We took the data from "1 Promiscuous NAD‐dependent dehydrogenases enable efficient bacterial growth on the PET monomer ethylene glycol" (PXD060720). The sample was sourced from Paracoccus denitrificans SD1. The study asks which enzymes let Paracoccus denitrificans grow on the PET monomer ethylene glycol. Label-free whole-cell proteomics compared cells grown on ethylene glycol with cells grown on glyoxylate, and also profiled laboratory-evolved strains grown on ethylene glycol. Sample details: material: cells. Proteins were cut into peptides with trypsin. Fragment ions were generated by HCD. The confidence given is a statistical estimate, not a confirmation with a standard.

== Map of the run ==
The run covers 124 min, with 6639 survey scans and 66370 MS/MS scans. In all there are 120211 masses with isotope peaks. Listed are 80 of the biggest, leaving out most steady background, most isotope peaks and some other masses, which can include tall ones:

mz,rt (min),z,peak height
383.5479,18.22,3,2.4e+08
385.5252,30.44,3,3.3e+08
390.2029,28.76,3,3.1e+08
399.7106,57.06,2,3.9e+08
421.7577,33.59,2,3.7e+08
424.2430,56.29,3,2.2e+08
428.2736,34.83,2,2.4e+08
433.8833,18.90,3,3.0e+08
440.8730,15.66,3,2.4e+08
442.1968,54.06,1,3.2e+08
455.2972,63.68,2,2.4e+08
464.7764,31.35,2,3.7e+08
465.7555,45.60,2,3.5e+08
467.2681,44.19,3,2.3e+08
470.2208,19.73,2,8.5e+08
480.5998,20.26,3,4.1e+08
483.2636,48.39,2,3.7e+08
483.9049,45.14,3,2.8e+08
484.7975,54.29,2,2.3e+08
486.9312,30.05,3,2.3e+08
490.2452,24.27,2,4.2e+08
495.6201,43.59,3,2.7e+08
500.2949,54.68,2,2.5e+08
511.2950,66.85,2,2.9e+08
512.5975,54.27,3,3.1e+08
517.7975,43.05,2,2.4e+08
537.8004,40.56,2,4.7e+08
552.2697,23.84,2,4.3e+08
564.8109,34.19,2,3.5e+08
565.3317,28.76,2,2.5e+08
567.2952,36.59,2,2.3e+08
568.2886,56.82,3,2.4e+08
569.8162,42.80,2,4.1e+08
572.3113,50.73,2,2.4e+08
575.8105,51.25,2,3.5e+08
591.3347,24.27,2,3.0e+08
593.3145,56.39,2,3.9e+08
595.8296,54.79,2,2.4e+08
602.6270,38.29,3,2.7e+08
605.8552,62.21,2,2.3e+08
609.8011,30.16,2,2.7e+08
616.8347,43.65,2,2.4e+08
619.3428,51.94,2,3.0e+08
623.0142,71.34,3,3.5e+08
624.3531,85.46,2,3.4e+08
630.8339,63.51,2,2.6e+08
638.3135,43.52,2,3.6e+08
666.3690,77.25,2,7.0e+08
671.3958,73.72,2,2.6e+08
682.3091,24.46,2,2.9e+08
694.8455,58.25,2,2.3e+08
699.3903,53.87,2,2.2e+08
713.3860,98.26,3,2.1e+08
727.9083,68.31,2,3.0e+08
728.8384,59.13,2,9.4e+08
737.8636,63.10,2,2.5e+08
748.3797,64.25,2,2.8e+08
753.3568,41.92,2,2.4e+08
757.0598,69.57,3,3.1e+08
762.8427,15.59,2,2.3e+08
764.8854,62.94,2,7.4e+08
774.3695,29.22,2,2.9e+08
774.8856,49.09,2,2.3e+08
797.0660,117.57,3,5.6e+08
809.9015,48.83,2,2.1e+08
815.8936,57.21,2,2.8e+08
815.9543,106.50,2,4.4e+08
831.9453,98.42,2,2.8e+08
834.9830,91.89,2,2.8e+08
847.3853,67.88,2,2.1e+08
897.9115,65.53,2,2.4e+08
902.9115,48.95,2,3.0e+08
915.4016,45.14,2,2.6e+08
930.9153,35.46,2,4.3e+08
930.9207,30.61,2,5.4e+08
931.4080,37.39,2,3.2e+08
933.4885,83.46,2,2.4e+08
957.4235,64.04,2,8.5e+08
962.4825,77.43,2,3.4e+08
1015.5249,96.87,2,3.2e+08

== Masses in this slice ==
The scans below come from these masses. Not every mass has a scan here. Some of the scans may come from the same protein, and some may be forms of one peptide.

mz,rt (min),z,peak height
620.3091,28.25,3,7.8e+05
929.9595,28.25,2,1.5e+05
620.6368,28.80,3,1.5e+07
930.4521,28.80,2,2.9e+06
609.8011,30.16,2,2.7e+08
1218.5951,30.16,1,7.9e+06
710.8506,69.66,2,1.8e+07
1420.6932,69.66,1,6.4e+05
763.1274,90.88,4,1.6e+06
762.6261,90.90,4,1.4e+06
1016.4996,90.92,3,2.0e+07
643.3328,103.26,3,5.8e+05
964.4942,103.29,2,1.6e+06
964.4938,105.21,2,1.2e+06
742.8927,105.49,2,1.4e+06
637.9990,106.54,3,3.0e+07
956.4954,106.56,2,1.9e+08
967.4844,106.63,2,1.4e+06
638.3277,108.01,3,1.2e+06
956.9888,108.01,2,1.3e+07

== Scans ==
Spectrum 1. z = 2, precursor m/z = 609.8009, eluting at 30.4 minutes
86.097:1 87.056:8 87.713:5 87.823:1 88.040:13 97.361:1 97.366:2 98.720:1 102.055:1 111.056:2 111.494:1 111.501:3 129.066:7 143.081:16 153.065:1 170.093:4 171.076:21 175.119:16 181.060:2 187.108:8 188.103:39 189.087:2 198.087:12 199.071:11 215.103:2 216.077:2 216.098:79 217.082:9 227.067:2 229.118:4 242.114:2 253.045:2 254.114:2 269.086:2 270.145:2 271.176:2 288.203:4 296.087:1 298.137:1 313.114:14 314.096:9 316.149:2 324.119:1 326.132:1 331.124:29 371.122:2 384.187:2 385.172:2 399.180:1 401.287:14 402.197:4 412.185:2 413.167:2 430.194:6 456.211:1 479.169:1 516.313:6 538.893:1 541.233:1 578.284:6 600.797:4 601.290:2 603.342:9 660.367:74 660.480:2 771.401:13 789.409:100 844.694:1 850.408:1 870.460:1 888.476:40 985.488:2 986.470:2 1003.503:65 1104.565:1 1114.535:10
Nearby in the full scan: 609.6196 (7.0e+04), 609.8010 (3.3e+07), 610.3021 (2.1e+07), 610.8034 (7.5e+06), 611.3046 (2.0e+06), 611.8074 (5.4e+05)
Assignments: 86.097 [immonium L/I], 87.056 [a1], 88.040 [immonium D], 102.055 [immonium E], 175.119 [y1], 187.108 [internal DV-CO], 188.103 [a2], 189.087 [internal TD-CO], 198.087 [b2-H2O], 199.071 [b2-NH3], 215.103 [internal DV], 216.098 [b2], 217.082 [internal TD], 229.118 [internal VE], 271.176 [y2-NH3], 288.203 [y2], 298.137 [internal TDV-H2O], 313.114 [b3-H2O], 314.096 [b3-NH3], 316.149 [internal TDV], 331.124 [b3], 401.287 [y3], 402.197 [a4], 412.185 [b4-H2O], 413.167 [b4-NH3], 430.194 [b4], 516.313 [y4], 600.797 [p-H2O 2+], 601.290 [p-NH3 2+], 603.342 [y5], 660.367 [y6], 771.401 [y7-H2O], 789.409 [y7], 870.460 [y8-H2O], 888.476 [y8], 985.488 [y9-H2O], 986.470 [y9-NH3], 1003.503 [y9]
Sequence: NTDVEGSDIIR
Match probability: 90%
Next best: NTDVEGSDILR [5%]

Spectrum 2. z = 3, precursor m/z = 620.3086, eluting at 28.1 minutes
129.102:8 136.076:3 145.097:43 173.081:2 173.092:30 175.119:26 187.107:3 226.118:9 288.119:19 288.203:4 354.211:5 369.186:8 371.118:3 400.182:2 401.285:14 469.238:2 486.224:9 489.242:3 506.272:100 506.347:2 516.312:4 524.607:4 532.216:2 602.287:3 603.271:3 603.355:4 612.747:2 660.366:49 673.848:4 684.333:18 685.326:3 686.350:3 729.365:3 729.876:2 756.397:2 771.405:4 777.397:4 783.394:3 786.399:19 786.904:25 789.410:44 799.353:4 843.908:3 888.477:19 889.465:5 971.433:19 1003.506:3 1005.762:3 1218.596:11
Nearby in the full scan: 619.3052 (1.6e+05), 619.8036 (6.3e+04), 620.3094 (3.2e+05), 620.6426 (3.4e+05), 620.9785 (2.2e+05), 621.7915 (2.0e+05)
Relative to scan 1, the neutral mass is about 640.32 Da heavier. The peaks in common include scan 1's y1, y2, y3, y4, y6, y7, y8 and y9. Moved by the same mass: scan 1's b3 to 971.433 (b9 here).
Assignments: 145.097 [a2], 173.092 [b2], 175.119 [y1], 226.118 [internal PQ], 288.119 [b3], 288.203 [y2], 354.211 [internal PQK], 369.186 [b7-H2O 2+], 401.285 [y3], 469.238 [internal DPQK], 486.224 [b9 2+], 516.312 [y4], 524.607 [y14 3+], 660.366 [y6], 673.848 [y12 2+], 684.333 [internal PQKNTD], 729.365 [y13-NH3 2+], 771.405 [y7-H2O], 777.397 [y14-H2O 2+], 786.399 [y14 2+], 786.904 [y14 2+ 13C], 789.410 [y7], 843.908 [y15 2+], 888.477 [y8], 971.433 [b9], 1003.506 [y9], 1218.596 [y11]
Sequence: TADPQKNTDVEGSDIIR
Match probability: 99%

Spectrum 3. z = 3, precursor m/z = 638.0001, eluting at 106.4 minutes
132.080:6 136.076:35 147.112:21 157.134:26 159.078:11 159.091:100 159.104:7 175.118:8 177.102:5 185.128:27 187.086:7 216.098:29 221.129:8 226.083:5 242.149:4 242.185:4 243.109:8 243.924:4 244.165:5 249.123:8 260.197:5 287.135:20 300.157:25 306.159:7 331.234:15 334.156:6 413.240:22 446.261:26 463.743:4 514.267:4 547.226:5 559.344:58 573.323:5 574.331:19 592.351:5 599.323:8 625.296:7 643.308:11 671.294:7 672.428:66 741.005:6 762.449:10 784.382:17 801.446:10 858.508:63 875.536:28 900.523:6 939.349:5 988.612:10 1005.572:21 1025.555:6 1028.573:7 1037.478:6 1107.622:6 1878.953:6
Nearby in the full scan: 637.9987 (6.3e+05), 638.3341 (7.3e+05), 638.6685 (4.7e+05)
Assignments: 136.076 [immonium Y], 147.112 [y1], 157.134 [a2], 159.091 [immonium W], 185.128 [b2], 221.129 [internal TF-CO], 242.185 [y2-H2O], 243.109 [internal NQ], 249.123 [internal TF], 260.197 [y2], 300.157 [internal LDA], 306.159 [internal FW-CO], 331.234 [y3], 334.156 [internal FW], 413.240 [internal LLDA], 446.261 [y4], 559.344 [y5], 625.296 [b6-H2O], 643.308 [b6], 672.428 [y6], 858.508 [y7], 1005.572 [y8]
Sequence: LAENQSYTFWLLDAIK
Match probability: 99%
Likely interfering peptide: SAGAILDFLVLR (2+), giving 159.078 [b2], 175.118 [y1], 216.098 [b3], 287.135 [b4], 762.449 [y6], 875.536 [y7], 988.612 [y8]

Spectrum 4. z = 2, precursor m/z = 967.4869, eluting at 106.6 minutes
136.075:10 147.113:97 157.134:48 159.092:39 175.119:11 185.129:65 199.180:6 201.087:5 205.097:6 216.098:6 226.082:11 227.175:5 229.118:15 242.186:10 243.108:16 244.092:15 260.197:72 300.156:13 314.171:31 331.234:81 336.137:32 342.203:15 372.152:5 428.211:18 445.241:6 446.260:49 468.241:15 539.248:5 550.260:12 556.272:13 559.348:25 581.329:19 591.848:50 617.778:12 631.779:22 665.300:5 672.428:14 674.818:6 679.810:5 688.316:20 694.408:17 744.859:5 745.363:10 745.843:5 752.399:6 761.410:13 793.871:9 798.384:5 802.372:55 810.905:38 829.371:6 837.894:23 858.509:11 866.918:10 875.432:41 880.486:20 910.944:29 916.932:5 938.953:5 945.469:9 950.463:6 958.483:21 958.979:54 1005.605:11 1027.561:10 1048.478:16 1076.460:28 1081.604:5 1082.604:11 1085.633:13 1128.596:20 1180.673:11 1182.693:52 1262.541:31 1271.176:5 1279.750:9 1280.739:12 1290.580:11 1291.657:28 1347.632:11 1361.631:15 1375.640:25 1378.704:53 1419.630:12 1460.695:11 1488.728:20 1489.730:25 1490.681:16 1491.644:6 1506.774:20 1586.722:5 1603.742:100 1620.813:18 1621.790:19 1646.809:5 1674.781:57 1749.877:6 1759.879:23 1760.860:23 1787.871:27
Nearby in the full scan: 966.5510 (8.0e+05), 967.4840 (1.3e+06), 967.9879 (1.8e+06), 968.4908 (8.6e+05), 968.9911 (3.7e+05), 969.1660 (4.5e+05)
Assignments: no assignments
Sequence: not identified

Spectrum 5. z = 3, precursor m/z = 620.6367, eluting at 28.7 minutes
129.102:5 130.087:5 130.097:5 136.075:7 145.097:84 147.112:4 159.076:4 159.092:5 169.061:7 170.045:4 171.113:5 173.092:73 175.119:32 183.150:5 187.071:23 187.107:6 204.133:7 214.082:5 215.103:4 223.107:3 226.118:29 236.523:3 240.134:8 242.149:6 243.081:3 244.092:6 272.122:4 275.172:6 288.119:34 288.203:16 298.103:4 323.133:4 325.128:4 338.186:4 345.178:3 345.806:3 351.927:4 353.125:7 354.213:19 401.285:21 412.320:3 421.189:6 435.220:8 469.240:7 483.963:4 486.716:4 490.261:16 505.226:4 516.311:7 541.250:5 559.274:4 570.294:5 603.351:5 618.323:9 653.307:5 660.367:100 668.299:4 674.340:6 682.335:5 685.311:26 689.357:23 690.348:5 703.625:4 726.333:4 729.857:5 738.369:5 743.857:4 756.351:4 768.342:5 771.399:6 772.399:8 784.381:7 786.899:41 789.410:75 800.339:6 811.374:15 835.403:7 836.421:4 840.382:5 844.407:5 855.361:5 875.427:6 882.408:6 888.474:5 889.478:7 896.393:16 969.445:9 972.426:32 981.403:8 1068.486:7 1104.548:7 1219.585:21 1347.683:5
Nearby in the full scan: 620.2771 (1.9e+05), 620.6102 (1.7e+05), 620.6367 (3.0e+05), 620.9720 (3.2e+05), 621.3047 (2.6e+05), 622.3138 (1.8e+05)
Relative to scan 2, this peptide measures about 0.98 Da heavier. The peaks in common include scan 2's b3, y1, y2, y3, y4, y6, y7 and y8. Shifted by that mass, divided by the ion's charge: that scan's b9 to 972.426, b9 2+ to 486.716, y11 to 1219.585, y12 2+ to 674.340, y14 2+ to 786.899.
Assignments: 145.097 [a2], 159.076 [internal AD-CO], 173.092 [b2], 175.119 [y1], 187.071 [internal AD], 187.107 [internal DV-CO], 215.103 [internal DV], 226.118 [internal PQ], 288.119 [b3], 288.203 [y2], 345.178 [internal KN(+0.98)T], 354.213 [internal PQK], 401.285 [y3], 469.240 [internal DPQK], 486.716 [b9 2+], 516.311 [y4], 603.351 [y5], 660.367 [y6], 674.340 [y12 2+], 685.311 [internal PQKN(+0.98)TD], 729.857 [y13-NH3 2+], 738.369 [y13 2+], 756.351 [b7], 771.399 [y7-H2O], 786.899 [y14 2+], 789.410 [y7], 835.403 [y15-H2O 2+], 844.407 [y15 2+], 888.474 [y8], 972.426 [b9], 1104.548 [y10], 1219.585 [y11], 1347.683 [y12]
Sequence: TADPQKN(+0.98)TDVEGSDIIR
Match probability: 99%

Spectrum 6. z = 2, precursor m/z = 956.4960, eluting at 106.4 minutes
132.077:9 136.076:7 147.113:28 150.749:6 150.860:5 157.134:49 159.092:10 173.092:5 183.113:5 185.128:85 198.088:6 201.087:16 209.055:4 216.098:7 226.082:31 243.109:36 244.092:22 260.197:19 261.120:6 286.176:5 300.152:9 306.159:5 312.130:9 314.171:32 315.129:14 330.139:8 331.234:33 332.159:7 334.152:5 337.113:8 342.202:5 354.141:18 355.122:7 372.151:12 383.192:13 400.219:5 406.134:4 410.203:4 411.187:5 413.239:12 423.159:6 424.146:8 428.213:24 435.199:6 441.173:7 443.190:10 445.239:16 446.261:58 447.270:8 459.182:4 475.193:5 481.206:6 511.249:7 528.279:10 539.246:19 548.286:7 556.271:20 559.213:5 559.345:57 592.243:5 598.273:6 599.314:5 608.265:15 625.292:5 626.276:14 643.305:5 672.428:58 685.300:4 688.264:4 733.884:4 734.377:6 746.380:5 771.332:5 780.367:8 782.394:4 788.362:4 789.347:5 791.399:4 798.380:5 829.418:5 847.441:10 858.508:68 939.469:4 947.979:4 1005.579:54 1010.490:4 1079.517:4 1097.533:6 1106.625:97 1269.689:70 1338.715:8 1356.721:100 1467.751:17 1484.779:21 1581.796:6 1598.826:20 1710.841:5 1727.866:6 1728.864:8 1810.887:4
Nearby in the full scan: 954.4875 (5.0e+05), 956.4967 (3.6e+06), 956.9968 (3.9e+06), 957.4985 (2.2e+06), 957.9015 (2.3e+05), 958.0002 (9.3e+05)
The same neutral mass as scan 3, in a different charge state and at about the same time. The peaks in common include that scan's y1, y2, y3, y4, y5, y6, y7 and y8.
Assignments: 136.076 [immonium Y], 147.113 [y1], 157.134 [a2], 159.092 [immonium W], 173.092 [internal AE-CO], 185.128 [b2], 198.088 [internal QS-H2O], 201.087 [internal AE], 216.098 [internal QS], 226.082 [internal EN-H2O], 243.109 [internal NQ], 244.092 [internal EN], 260.197 [y2], 286.176 [a3], 312.130 [internal NQS-H2O], 314.171 [b3], 315.129 [internal AEN], 330.139 [internal NQS], 331.234 [y3], 342.202 [internal LLD], 354.141 [internal ENQ-H2O], 372.151 [internal ENQ], 400.219 [a4], 410.203 [b4-H2O], 411.187 [b4-NH3], 413.239 [internal LLDA], 428.213 [b4], 435.199 [internal TFW], 443.190 [internal AENQ], 446.261 [y4], 459.182 [internal ENQS], 528.279 [a5], 539.246 [b5-NH3], 548.286 [internal TFWL], 556.271 [b5], 559.345 [y5], 625.292 [b6-H2O], 626.276 [b6-NH3], 643.305 [b6], 672.428 [y6], 733.884 [y12-H2O 2+], 734.377 [y12-NH3 2+], 788.362 [b7-H2O], 789.347 [b7-NH3], 791.399 [y13-NH3 2+], 858.508 [y7], 947.979 [p-NH3 2+], 1005.579 [y8], 1106.625 [y9], 1269.689 [y10], 1338.715 [y11-H2O], 1356.721 [y11], 1467.751 [y12-NH3], 1484.779 [y12], 1581.796 [y13-NH3], 1598.826 [y13], 1710.841 [y14-NH3], 1727.866 [y14], 1728.864 [y14 13C]
Sequence: LAENQSYTFWLLDAIK
Match probability: 99%

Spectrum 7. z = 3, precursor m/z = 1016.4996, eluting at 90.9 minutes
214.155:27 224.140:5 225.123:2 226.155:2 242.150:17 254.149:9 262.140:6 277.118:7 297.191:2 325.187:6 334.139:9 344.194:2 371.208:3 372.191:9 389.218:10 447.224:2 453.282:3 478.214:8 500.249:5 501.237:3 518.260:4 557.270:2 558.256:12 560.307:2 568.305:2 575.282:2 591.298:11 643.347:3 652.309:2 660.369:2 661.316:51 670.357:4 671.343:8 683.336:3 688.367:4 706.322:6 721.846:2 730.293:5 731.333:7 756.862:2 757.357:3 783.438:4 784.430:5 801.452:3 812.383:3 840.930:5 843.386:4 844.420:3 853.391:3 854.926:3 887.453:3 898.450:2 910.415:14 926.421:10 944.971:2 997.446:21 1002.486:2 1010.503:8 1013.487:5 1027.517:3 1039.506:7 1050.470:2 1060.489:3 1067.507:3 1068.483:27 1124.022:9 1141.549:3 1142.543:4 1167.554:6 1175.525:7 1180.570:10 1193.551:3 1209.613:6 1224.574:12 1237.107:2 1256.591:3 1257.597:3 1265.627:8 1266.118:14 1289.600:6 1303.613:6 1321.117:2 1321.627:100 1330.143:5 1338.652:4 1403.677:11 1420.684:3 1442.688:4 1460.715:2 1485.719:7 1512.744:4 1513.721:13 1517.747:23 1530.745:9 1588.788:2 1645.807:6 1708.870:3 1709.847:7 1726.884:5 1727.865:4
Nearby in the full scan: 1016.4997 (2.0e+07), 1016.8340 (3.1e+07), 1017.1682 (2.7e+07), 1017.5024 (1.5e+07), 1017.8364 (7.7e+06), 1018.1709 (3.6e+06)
Assignments: 214.155 [a2], 224.140 [b2-H2O], 225.123 [b2-NH3], 242.150 [b2], 254.149 [internal VPG], 262.140 [y2], 277.118 [internal FE], 325.187 [internal GAPV], 334.139 [internal FEG], 371.208 [b3-H2O], 372.191 [b3-NH3], 389.218 [b3], 447.224 [internal LFEG], 478.214 [y4], 500.249 [b4-H2O], 501.237 [b4-NH3], 518.260 [b4], 557.270 [b5-H2O], 558.256 [b5-NH3], 575.282 [b5], 591.298 [y5], 652.309 [y13-H2O 2+], 660.369 [a6], 661.316 [y13 2+], 670.357 [b6-H2O], 671.343 [b6-NH3], 688.367 [b6], 706.322 [y6], 721.846 [b13-NH3 2+], 757.357 [b14-NH3 2+], 783.438 [b7-H2O], 784.430 [b7-NH3], 801.452 [b7], 853.391 [y7], 854.926 [b16-H2O 2+], 887.453 [y18 2+], 910.415 [y8], 944.971 [y19 2+], 997.446 [y9], 1002.486 [y20 2+], 1010.503 [p-H2O 3+], 1027.517 [b9-NH3], 1050.470 [y10-H2O], 1068.483 [y10], 1124.022 [y22 2+], 1141.549 [b10-H2O], 1142.543 [b10-NH3], 1167.554 [y11], 1180.570 [y23 2+], 1224.574 [y12], 1237.107 [y24 2+], 1256.591 [b11-H2O], 1257.597 [b11-H2O 13C], 1265.627 [y25 2+], 1266.118 [y25 2+ 13C], 1303.613 [y13-H2O], 1321.627 [y13], 1330.143 [y26 2+], 1403.677 [y27 2+], 1420.684 [y14], 1442.688 [b13-NH3], 1512.744 [b14-H2O], 1513.721 [b14-NH3], 1517.747 [y15], 1530.745 [b14], 1588.788 [y16], 1645.807 [y17], 1709.847 [b16-NH3]
Sequence: QLFEGLLNEDDKGAPVPGVASGFDLSEDK
Match probability: 99%

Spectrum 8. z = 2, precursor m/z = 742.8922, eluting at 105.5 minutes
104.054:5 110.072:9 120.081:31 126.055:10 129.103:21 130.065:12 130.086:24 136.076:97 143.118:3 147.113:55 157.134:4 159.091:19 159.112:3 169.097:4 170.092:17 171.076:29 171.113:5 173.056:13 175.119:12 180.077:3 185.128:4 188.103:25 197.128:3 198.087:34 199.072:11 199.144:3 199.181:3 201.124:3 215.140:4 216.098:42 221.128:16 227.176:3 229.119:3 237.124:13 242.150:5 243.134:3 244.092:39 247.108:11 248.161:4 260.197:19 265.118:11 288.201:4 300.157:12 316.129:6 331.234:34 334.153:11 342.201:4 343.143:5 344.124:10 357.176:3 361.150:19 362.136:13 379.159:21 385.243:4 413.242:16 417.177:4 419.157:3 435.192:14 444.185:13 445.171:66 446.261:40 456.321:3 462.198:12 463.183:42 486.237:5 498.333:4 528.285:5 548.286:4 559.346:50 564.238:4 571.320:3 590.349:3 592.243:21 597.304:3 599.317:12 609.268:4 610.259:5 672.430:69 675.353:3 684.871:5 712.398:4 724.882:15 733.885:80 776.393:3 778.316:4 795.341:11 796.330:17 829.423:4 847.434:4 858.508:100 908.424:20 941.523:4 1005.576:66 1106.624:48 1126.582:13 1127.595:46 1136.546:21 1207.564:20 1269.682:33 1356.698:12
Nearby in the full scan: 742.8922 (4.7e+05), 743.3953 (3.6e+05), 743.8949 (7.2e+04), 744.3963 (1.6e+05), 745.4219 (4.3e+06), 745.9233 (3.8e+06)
Relative to scan 6, the neutral mass is about 427.21 Da lighter. Recurring here: that scan's y3, y4, y5, y6, y7, y8, y9 and y10. Shifted by that mass: that scan's b6 to 216.098 (b2 here).
Assignments: 120.081 [immonium F], 129.103 [y1-H2O], 130.086 [y1-NH3], 136.076 [immonium Y], 147.113 [y1], 157.134 [internal AI-CO], 159.091 [immonium W], 185.128 [internal AI], 188.103 [a2], 198.087 [b2-H2O], 199.072 [b2-NH3], 199.181 [internal LL-CO], 201.124 [internal LD-CO], 216.098 [b2], 227.176 [internal LL], 229.119 [internal LD], 237.124 [internal YT-CO], 247.108 [internal YT-H2O], 260.197 [y2], 265.118 [internal YT], 300.157 [internal LDA], 331.234 [y3], 334.153 [internal FW], 342.201 [internal LLD], 361.150 [b3-H2O], 362.136 [b3-NH3], 379.159 [b3], 413.242 [internal LLDA], 446.261 [y4], 462.198 [b4-H2O], 463.183 [b4-NH3], 528.285 [internal WLLD], 548.286 [internal TFWL], 559.346 [y5], 609.268 [b5-H2O], 672.430 [y6], 733.885 [p-H2O 2+], 795.341 [b6-H2O], 796.330 [b6-NH3], 858.508 [y7], 908.424 [b7-H2O], 1005.576 [y8], 1106.624 [y9], 1136.546 [b9-H2O], 1269.682 [y10]
Sequence: QSYTFWLLDAIK
Match probability: 99%

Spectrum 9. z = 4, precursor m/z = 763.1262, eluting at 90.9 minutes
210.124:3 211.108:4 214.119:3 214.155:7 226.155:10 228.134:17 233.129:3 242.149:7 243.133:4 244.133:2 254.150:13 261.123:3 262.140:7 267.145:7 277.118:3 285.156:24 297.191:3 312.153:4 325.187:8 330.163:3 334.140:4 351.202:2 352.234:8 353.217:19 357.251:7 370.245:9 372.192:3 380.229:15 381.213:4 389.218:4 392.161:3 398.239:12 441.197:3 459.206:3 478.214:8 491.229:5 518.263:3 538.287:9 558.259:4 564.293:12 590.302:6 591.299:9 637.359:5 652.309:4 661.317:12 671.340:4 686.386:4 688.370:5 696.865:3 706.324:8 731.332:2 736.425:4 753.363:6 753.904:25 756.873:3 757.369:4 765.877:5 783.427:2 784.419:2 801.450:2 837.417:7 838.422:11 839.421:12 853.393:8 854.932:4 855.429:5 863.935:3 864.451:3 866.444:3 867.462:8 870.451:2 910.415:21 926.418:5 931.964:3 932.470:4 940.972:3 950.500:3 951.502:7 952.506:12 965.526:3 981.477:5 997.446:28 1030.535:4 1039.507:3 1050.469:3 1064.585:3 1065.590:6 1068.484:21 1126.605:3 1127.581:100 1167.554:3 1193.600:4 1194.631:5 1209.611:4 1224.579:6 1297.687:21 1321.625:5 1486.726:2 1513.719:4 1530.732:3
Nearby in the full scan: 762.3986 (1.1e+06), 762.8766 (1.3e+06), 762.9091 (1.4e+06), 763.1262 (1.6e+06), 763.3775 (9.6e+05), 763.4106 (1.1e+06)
Assignments: 214.155 [a2], 228.134 [internal GVA], 242.149 [b2], 254.150 [internal VPG], 262.140 [y2], 312.153 [internal LSE-H2O], 325.187 [internal GAPV], 330.163 [internal LSE], 334.140 [internal FEG], 351.202 [internal PVPG], 353.217 [internal VPGV], 372.192 [b3-NH3], 389.218 [b3], 398.239 [internal GLLN], 478.214 [y4], 518.263 [b4], 558.259 [b5-NH3], 591.299 [y5], 652.309 [y13-H2O 2+], 661.317 [y13 2+], 671.340 [b6-NH3], 688.370 [b6], 706.324 [y6], 756.873 [b14-H2O 2+], 757.369 [b14-NH3 2+], 765.877 [b14 2+], 784.419 [b7-NH3], 801.450 [b7], 853.393 [y7], 854.932 [b16-H2O 2+], 855.429 [b16-NH3 2+], 863.935 [b16 2+], 910.415 [y8], 931.964 [b18-H2O 2+], 932.470 [b18-H2O 2+ 13C], 940.972 [b18 2+], 997.446 [y9], 1050.469 [y10-H2O], 1068.484 [y10], 1167.554 [y11], 1224.579 [y12], 1321.625 [y13], 1513.719 [b14-NH3], 1530.732 [b14]
Sequence: QLFEGLLNEDDKGAPVPGVASGFDLSEDK at M+2
Match probability: 99%

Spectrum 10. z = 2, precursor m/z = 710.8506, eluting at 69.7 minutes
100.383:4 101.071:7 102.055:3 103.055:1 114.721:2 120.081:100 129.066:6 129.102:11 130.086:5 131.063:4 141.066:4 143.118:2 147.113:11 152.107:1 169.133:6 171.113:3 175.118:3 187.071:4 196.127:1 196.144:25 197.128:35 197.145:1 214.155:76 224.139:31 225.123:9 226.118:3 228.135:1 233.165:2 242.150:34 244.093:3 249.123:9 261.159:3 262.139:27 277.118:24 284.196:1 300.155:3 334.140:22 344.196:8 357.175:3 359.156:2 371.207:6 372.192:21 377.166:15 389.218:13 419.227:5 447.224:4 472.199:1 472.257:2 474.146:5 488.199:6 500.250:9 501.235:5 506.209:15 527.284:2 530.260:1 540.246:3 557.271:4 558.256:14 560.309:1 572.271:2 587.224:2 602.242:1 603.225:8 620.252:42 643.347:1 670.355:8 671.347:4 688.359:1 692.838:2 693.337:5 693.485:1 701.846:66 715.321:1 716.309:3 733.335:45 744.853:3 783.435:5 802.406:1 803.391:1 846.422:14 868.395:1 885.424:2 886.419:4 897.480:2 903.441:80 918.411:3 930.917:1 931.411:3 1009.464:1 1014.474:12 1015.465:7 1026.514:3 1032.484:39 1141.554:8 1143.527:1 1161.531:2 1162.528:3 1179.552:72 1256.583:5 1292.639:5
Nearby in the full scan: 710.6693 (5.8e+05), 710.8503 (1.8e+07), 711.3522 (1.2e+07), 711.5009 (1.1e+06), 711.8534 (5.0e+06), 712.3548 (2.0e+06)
Relative to scan 7, the neutral mass is about 1626.79 Da lighter. The peaks in common include that scan's b2, b3 and y2.
Assignments: 101.071 [a1], 102.055 [immonium E], 120.081 [immonium F], 129.102 [y1-H2O], 130.086 [y1-NH3], 143.118 [internal GL-CO], 147.113 [y1], 171.113 [internal GL], 187.071 [internal EG], 214.155 [a2], 224.139 [b2-H2O], 225.123 [b2-NH3], 228.135 [internal LN], 233.165 [internal LF-CO], 242.150 [b2], 244.093 [internal NE], 249.123 [internal FE-CO], 261.159 [internal LF], 262.139 [y2], 277.118 [internal FE], 284.196 [internal GLL], 300.155 [internal EGL], 334.140 [internal FEG], 357.175 [internal LNE], 359.156 [y3-H2O], 371.207 [b3-H2O], 372.192 [b3-NH3], 377.166 [y3], 389.218 [b3], 447.224 [internal LFEG], 474.146 [internal NEDD], 488.199 [y4-H2O], 500.250 [b4-H2O], 501.235 [b4-NH3], 506.209 [y4], 557.271 [b5-H2O], 558.256 [b5-NH3], 602.242 [y5-H2O], 603.225 [y5-NH3], 620.252 [y5], 670.355 [b6-H2O], 701.846 [p-H2O 2+], 715.321 [y6-H2O], 716.309 [y6-NH3], 733.335 [y6], 783.435 [b7-H2O], 846.422 [y7], 885.424 [y8-H2O], 886.419 [y8-NH3], 897.480 [b8-H2O], 903.441 [y8], 1014.474 [y9-H2O], 1015.465 [y9-NH3], 1032.484 [y9], 1141.554 [b10-H2O], 1161.531 [y10-H2O], 1162.528 [y10-NH3], 1179.552 [y10], 1256.583 [b11-H2O], 1292.639 [y11]
Sequence: QLFEGLLNEDDK
Match probability: 99%

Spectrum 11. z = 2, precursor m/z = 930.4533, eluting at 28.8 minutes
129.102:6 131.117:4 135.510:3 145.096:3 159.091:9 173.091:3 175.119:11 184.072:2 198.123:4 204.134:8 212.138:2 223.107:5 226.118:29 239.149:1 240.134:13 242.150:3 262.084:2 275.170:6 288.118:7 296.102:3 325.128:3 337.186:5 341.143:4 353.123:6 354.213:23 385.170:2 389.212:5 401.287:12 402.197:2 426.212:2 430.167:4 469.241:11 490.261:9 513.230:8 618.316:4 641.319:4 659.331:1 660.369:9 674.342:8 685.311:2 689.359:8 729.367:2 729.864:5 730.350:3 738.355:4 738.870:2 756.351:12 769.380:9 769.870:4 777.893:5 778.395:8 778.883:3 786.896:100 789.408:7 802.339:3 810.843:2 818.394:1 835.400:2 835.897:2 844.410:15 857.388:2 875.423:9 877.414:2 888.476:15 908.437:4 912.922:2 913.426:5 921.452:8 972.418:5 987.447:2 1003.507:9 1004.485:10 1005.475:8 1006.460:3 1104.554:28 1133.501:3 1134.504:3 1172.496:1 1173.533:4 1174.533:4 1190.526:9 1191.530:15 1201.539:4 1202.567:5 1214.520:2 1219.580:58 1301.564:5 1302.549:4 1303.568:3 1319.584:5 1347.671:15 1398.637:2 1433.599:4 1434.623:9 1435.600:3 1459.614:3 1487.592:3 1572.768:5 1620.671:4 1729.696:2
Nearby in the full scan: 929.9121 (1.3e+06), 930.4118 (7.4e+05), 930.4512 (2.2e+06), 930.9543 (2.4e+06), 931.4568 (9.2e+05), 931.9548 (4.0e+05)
Same neutral mass as scan 5, at another charge and at about the same time. Shared peaks include scan 5's y7, y8, y10, y11, y12, y12 2+, y14 2+ and y15 2+.
Assignments: 145.096 [a2], 173.091 [b2], 175.119 [y1], 198.123 [internal PQ-CO], 226.118 [internal PQ], 288.118 [b3], 341.143 [internal DPQ], 354.213 [internal PQK], 385.170 [b4], 401.287 [y3], 469.241 [internal DPQK], 513.230 [b5], 641.319 [b6], 660.369 [y6], 674.342 [y12 2+], 685.311 [internal PQKN(+0.98)TD], 729.367 [y13-H2O 2+], 729.864 [y13-NH3 2+], 756.351 [b7], 777.893 [y14-H2O 2+], 778.395 [y14-H2O 2+ 13C], 786.896 [y14 2+], 789.408 [y7], 835.400 [y15-H2O 2+], 835.897 [y15-NH3 2+], 844.410 [y15 2+], 857.388 [b8], 888.476 [y8], 921.452 [p-H2O 2+], 972.418 [b9], 1003.507 [y9], 1104.554 [y10], 1202.567 [y11-NH3], 1219.580 [y11], 1347.671 [y12], 1459.614 [b14], 1572.768 [y14]
Sequence: TADPQKN(+0.98)TDVEGSDIIR
Match probability: 99%

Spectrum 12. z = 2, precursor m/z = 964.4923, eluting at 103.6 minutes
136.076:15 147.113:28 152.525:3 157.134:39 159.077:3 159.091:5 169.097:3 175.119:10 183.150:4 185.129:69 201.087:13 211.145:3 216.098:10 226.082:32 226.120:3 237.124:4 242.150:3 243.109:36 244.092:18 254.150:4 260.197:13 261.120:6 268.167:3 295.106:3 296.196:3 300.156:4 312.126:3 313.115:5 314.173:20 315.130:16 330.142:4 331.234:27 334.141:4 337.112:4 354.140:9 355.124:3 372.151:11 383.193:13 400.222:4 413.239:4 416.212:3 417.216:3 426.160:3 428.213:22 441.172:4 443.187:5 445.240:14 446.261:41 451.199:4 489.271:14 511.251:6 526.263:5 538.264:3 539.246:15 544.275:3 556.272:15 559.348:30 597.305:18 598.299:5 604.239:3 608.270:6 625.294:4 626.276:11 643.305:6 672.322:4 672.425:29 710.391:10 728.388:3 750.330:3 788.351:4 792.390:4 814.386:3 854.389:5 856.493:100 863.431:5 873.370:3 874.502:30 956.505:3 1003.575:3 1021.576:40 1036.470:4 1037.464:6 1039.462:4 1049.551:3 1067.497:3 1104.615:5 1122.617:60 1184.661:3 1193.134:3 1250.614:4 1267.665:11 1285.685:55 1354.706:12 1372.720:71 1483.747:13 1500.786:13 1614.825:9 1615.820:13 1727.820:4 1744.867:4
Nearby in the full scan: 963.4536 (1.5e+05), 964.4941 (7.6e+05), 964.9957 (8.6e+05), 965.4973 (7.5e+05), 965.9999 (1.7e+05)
Relative to scan 3, this peptide measures about 15.99 Da heavier. Shared peaks include scan 3's b2, b6, y1, y2, y3, y4, y5 and y6. Moved by the same mass: scan 3's y7 to 874.502, y8 to 1021.576.
Assignments: 136.076 [immonium Y], 147.113 [y1], 157.134 [a2], 159.091 [immonium W], 185.129 [b2], 201.087 [internal AE], 216.098 [internal QS], 226.082 [internal EN-H2O], 243.109 [internal NQ], 244.092 [internal EN], 260.197 [y2], 300.156 [internal LDA], 314.173 [b3], 315.130 [internal AEN], 330.142 [internal NQS], 331.234 [y3], 354.140 [internal ENQ-H2O], 372.151 [internal ENQ], 400.222 [a4], 413.239 [internal LLDA], 428.213 [b4], 443.187 [internal AENQ], 446.261 [y4], 451.199 [internal TFW(+15.99)], 538.264 [b5-H2O], 539.246 [b5-NH3], 544.275 [internal W(+15.99)LLD], 556.272 [b5], 559.348 [y5], 625.294 [b6-H2O], 626.276 [b6-NH3], 643.305 [b6], 672.425 [y6], 788.351 [b7-H2O], 856.493 [y7-H2O], 863.431 [y14-H2O 2+], 874.502 [y7], 1021.576 [y8], 1036.470 [b9-H2O], 1037.464 [b9-NH3], 1104.615 [y9-H2O], 1122.617 [y9], 1267.665 [y10-H2O], 1285.685 [y10], 1354.706 [y11-H2O], 1372.720 [y11], 1483.747 [y12-NH3], 1500.786 [y12], 1614.825 [y13], 1615.820 [y13 13C]
Sequence: LAENQSYTFW(+15.99)LLDAIK
Match probability: 90%

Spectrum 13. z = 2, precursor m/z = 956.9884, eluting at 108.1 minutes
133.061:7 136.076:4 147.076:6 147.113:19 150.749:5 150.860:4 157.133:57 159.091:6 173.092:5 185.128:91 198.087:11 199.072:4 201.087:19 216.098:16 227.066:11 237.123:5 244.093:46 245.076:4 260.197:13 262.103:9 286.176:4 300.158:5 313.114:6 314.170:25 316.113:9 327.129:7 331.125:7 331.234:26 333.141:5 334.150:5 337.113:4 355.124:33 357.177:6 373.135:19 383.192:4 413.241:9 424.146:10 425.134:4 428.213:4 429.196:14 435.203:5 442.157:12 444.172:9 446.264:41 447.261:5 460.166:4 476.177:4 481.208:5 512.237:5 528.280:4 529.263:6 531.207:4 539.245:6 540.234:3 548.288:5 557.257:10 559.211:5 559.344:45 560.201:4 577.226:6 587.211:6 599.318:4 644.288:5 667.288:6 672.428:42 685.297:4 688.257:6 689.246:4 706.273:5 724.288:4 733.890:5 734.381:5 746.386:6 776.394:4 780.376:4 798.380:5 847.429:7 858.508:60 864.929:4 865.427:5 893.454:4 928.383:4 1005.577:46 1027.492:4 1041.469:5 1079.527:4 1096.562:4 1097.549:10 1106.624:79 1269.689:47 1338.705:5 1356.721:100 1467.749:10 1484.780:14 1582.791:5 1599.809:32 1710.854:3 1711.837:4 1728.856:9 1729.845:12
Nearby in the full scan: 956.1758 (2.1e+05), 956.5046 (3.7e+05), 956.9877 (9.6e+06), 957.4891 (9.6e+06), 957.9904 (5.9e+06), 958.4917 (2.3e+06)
Relative to scan 3, the neutral mass is about 0.98 Da heavier. Shared peaks include that scan's y1, y2, y3, y4, y5, y6, y7 and y8. Shifted by that mass: that scan's b6 to 644.288.
Assignments: 136.076 [immonium Y], 147.113 [y1], 157.133 [a2], 159.091 [immonium W], 173.092 [internal AE-CO], 185.128 [b2], 198.087 [internal QS-H2O], 201.087 [internal AE], 216.098 [internal QS], 227.066 [internal EN(+0.98)-H2O], 244.093 [internal N(+0.98)Q], 245.076 [internal EN(+0.98)], 260.197 [y2], 286.176 [a3], 300.158 [internal LDA], 313.114 [internal N(+0.98)QS-H2O], 314.170 [b3], 316.113 [internal AEN(+0.98)], 331.125 [internal N(+0.98)QS], 331.234 [y3], 355.124 [internal EN(+0.98)Q-H2O], 373.135 [internal EN(+0.98)Q], 413.241 [internal LLDA], 429.196 [b4], 435.203 [internal TFW], 444.172 [internal AEN(+0.98)Q], 446.264 [y4], 460.166 [internal EN(+0.98)QS], 528.280 [internal WLLD], 529.263 [a5], 539.245 [b5-H2O], 540.234 [b5-NH3], 548.288 [internal TFWL], 557.257 [b5], 559.344 [y5], 644.288 [b6], 672.428 [y6], 733.890 [y12-H2O 2+], 734.381 [y12-NH3 2+], 858.508 [y7], 864.929 [y14 2+], 865.427 [y14 2+ 13C], 1005.577 [y8], 1106.624 [y9], 1269.689 [y10], 1338.705 [y11-H2O], 1356.721 [y11], 1467.749 [y12-NH3], 1484.780 [y12], 1582.791 [y13-NH3], 1599.809 [y13], 1728.856 [y14], 1729.845 [y14 13C]
Sequence: LAEN(+0.98)QSYTFWLLDAIK
Match probability: 99%

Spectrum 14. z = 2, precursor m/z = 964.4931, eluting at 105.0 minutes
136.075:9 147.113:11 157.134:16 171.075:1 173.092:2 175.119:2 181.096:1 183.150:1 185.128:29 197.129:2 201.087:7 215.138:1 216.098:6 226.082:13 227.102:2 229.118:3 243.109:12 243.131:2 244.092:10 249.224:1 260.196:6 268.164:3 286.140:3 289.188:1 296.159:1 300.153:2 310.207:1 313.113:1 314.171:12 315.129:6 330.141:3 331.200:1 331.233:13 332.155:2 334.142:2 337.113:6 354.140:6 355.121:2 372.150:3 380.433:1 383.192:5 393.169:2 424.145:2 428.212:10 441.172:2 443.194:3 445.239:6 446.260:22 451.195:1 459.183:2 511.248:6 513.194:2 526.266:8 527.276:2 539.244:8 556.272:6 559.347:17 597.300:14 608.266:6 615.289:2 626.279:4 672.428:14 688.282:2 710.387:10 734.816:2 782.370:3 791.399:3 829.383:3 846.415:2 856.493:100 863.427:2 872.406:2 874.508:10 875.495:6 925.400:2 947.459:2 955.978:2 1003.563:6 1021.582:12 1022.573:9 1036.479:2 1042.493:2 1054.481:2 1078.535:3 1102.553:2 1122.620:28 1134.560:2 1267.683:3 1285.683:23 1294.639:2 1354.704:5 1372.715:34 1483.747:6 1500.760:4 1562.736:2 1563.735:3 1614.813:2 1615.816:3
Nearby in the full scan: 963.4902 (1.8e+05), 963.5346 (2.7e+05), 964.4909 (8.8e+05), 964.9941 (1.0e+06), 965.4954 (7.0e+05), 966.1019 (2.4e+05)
The same precursor as scan 12. Recurring here: scan 12's y5, y6, y7, y9, y10, y11, y12 and y13.
Assignments: 136.075 [immonium Y], 147.113 [y1], 157.134 [a2], 173.092 [internal AE-CO], 185.128 [b2], 201.087 [internal AE], 216.098 [internal QS], 226.082 [internal EN-H2O], 229.118 [internal LD], 243.109 [internal NQ], 244.092 [internal EN], 260.196 [y2], 296.159 [b3-H2O], 300.153 [internal LDA], 314.171 [b3], 315.129 [internal AEN], 330.141 [internal NQS], 331.233 [y3], 354.140 [internal ENQ-H2O], 372.150 [internal ENQ], 428.212 [b4], 446.260 [y4], 451.195 [internal TFW(+15.99)], 459.183 [internal ENQS], 539.244 [b5-NH3], 556.272 [b5], 559.347 [y5], 626.279 [b6-NH3], 672.428 [y6], 856.493 [y7-H2O], 863.427 [y14-H2O 2+], 874.508 [y7], 955.978 [p-NH3 2+], 1003.563 [y8-H2O], 1036.479 [b9-H2O], 1054.481 [b9], 1122.620 [y9], 1267.683 [y10-H2O], 1285.683 [y10], 1354.704 [y11-H2O], 1372.715 [y11], 1483.747 [y12-NH3], 1500.760 [y12], 1614.813 [y13], 1615.816 [y13 13C]
Sequence: LAENQSYTFW(+15.99)LLDAIK
Match probability: 90%

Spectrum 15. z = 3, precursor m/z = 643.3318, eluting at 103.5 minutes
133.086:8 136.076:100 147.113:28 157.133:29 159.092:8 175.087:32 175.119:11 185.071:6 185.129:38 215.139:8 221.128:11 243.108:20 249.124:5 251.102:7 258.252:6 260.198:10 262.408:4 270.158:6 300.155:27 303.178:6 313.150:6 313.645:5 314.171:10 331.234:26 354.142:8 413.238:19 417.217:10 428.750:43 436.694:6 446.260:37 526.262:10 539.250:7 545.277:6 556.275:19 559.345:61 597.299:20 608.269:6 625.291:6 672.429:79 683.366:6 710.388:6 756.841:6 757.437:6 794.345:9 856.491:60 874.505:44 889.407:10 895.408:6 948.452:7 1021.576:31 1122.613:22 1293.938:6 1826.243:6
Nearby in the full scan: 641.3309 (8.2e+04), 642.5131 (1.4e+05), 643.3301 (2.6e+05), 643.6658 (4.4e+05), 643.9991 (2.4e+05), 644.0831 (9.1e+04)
The same neutral mass as scan 14, in a different charge state, but 2 min earlier. Recurring here: that scan's y1, y2, y3, y4, y5, y6, y7 and y9.
Assignments: 136.076 [immonium Y], 147.113 [y1], 157.133 [a2], 159.092 [immonium W], 185.129 [b2], 221.128 [internal TF-CO], 243.108 [internal NQ], 249.124 [internal TF], 251.102 [internal SY], 260.198 [y2], 300.155 [internal LDA], 314.171 [b3], 331.234 [y3], 413.238 [internal LLDA], 428.750 [y7-H2O 2+], 446.260 [y4], 539.250 [b5-NH3], 556.275 [b5], 559.345 [y5], 625.291 [b6-H2O], 672.429 [y6], 856.491 [y7-H2O], 874.505 [y7], 889.407 [b8-H2O], 1021.576 [y8], 1122.613 [y9]
Sequence: LAENQSYTFW(+15.99)LLDAIK
Match probability: 90%

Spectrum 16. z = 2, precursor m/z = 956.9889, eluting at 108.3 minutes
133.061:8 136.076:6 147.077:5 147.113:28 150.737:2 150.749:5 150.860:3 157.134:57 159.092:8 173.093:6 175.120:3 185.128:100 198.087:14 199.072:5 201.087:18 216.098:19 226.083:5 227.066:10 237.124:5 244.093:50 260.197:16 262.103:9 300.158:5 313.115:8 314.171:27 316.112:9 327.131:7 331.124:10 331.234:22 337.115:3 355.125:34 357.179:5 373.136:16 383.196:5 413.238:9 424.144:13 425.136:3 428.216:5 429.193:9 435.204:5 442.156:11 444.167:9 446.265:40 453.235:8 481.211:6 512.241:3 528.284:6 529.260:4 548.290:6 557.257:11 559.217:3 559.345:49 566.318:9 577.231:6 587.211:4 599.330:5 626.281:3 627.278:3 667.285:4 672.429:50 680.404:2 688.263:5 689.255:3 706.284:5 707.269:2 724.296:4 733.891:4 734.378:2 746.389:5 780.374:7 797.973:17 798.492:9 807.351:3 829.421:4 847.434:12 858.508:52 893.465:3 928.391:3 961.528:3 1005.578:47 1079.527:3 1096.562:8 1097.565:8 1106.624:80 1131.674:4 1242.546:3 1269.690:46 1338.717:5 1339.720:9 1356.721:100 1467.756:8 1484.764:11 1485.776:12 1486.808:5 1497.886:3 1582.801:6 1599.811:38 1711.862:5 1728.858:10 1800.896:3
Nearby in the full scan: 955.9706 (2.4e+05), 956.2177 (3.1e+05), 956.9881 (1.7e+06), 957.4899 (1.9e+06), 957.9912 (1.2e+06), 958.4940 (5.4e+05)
Same precursor as scan 13 and at about the same time. Shared peaks include scan 13's y6, y7, y8, y9, y10, y11, y13 and y14.
Assignments: 136.076 [immonium Y], 147.113 [y1], 157.134 [a2], 159.092 [immonium W], 173.093 [internal AE-CO], 185.128 [b2], 198.087 [internal QS-H2O], 201.087 [internal AE], 216.098 [internal QS], 244.093 [internal N(+0.98)Q], 260.197 [y2], 300.158 [internal LDA], 313.115 [internal N(+0.98)QS-H2O], 314.171 [b3], 316.112 [internal AEN(+0.98)], 331.124 [internal N(+0.98)QS], 331.234 [y3], 355.125 [internal EN(+0.98)Q-H2O], 373.136 [internal EN(+0.98)Q], 413.238 [internal LLDA], 435.204 [internal TFW], 446.265 [y4], 528.284 [internal WLLD], 529.260 [a5], 548.290 [internal TFWL], 557.257 [b5], 559.345 [y5], 626.281 [b6-H2O], 672.429 [y6], 733.891 [y12-H2O 2+], 734.378 [y12-NH3 2+], 807.351 [b7], 858.508 [y7], 1005.578 [y8], 1106.624 [y9], 1269.690 [y10], 1338.717 [y11-H2O], 1356.721 [y11], 1467.756 [y12-NH3], 1599.811 [y13], 1728.858 [y14]
Sequence: LAEN(+0.98)QSYTFWLLDAIK
Match probability: 90%
Next best: LAENQ(+0.98)SYTFWLLDAIK [5%]

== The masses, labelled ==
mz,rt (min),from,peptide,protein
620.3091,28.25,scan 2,TADPQKNTDVEGSDIIR,"Extracellular solute-binding protein, family 5 (A1B1N9)"
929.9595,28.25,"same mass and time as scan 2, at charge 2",TADPQKNTDVEGSDIIR,"Extracellular solute-binding protein, family 5 (A1B1N9)"
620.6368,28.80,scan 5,TADPQKN(+0.98)TDVEGSDIIR,"Extracellular solute-binding protein, family 5 (A1B1N9)"
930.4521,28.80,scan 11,TADPQKN(+0.98)TDVEGSDIIR,"Extracellular solute-binding protein, family 5 (A1B1N9)"
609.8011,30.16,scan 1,NTDVEGSDIIR,"Extracellular solute-binding protein, family 5 (A1B1N9)"
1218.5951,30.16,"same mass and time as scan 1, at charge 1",NTDVEGSDIIR,"Extracellular solute-binding protein, family 5 (A1B1N9)"
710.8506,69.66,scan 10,QLFEGLLNEDDK,"Extracellular solute-binding protein, family 5 (A1B1N9)"
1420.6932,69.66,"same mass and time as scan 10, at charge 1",QLFEGLLNEDDK,"Extracellular solute-binding protein, family 5 (A1B1N9)"
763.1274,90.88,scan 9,QLFEGLLNEDDKGAPVPGVASGFDLSEDK at M+2,"Extracellular solute-binding protein, family 5 (A1B1N9)"
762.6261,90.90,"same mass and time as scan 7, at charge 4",QLFEGLLNEDDKGAPVPGVASGFDLSEDK,"Extracellular solute-binding protein, family 5 (A1B1N9)"
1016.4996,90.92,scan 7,QLFEGLLNEDDKGAPVPGVASGFDLSEDK,"Extracellular solute-binding protein, family 5 (A1B1N9)"
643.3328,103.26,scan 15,LAENQSYTFW(+15.99)LLDAIK,"Extracellular solute-binding protein, family 5 (A1B1N9)"
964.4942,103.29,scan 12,LAENQSYTFW(+15.99)LLDAIK,"Extracellular solute-binding protein, family 5 (A1B1N9)"
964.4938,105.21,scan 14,LAENQSYTFW(+15.99)LLDAIK,"Extracellular solute-binding protein, family 5 (A1B1N9)"
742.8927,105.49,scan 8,QSYTFWLLDAIK,"Extracellular solute-binding protein, family 5 (A1B1N9)"
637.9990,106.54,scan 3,LAENQSYTFWLLDAIK,"Extracellular solute-binding protein, family 5 (A1B1N9)"
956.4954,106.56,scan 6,LAENQSYTFWLLDAIK,"Extracellular solute-binding protein, family 5 (A1B1N9)"
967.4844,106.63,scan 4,unlabelled,-
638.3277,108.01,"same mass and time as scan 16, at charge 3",LAEN(+0.98)QSYTFWLLDAIK (site uncertain),"Extracellular solute-binding protein, family 5 (A1B1N9)"
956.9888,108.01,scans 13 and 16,LAEN(+0.98)QSYTFWLLDAIK,"Extracellular solute-binding protein, family 5 (A1B1N9)"

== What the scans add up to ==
- Scans 1, 2, 3, 5, 6, 7, 8, 9, 10, 11, 12, 13, 14, 15 and 16: 6 peptides of Extracellular solute-binding protein, family 5 (Pden_1328, A1B1N9). These scans cover residues 29-90 of its 534 residues.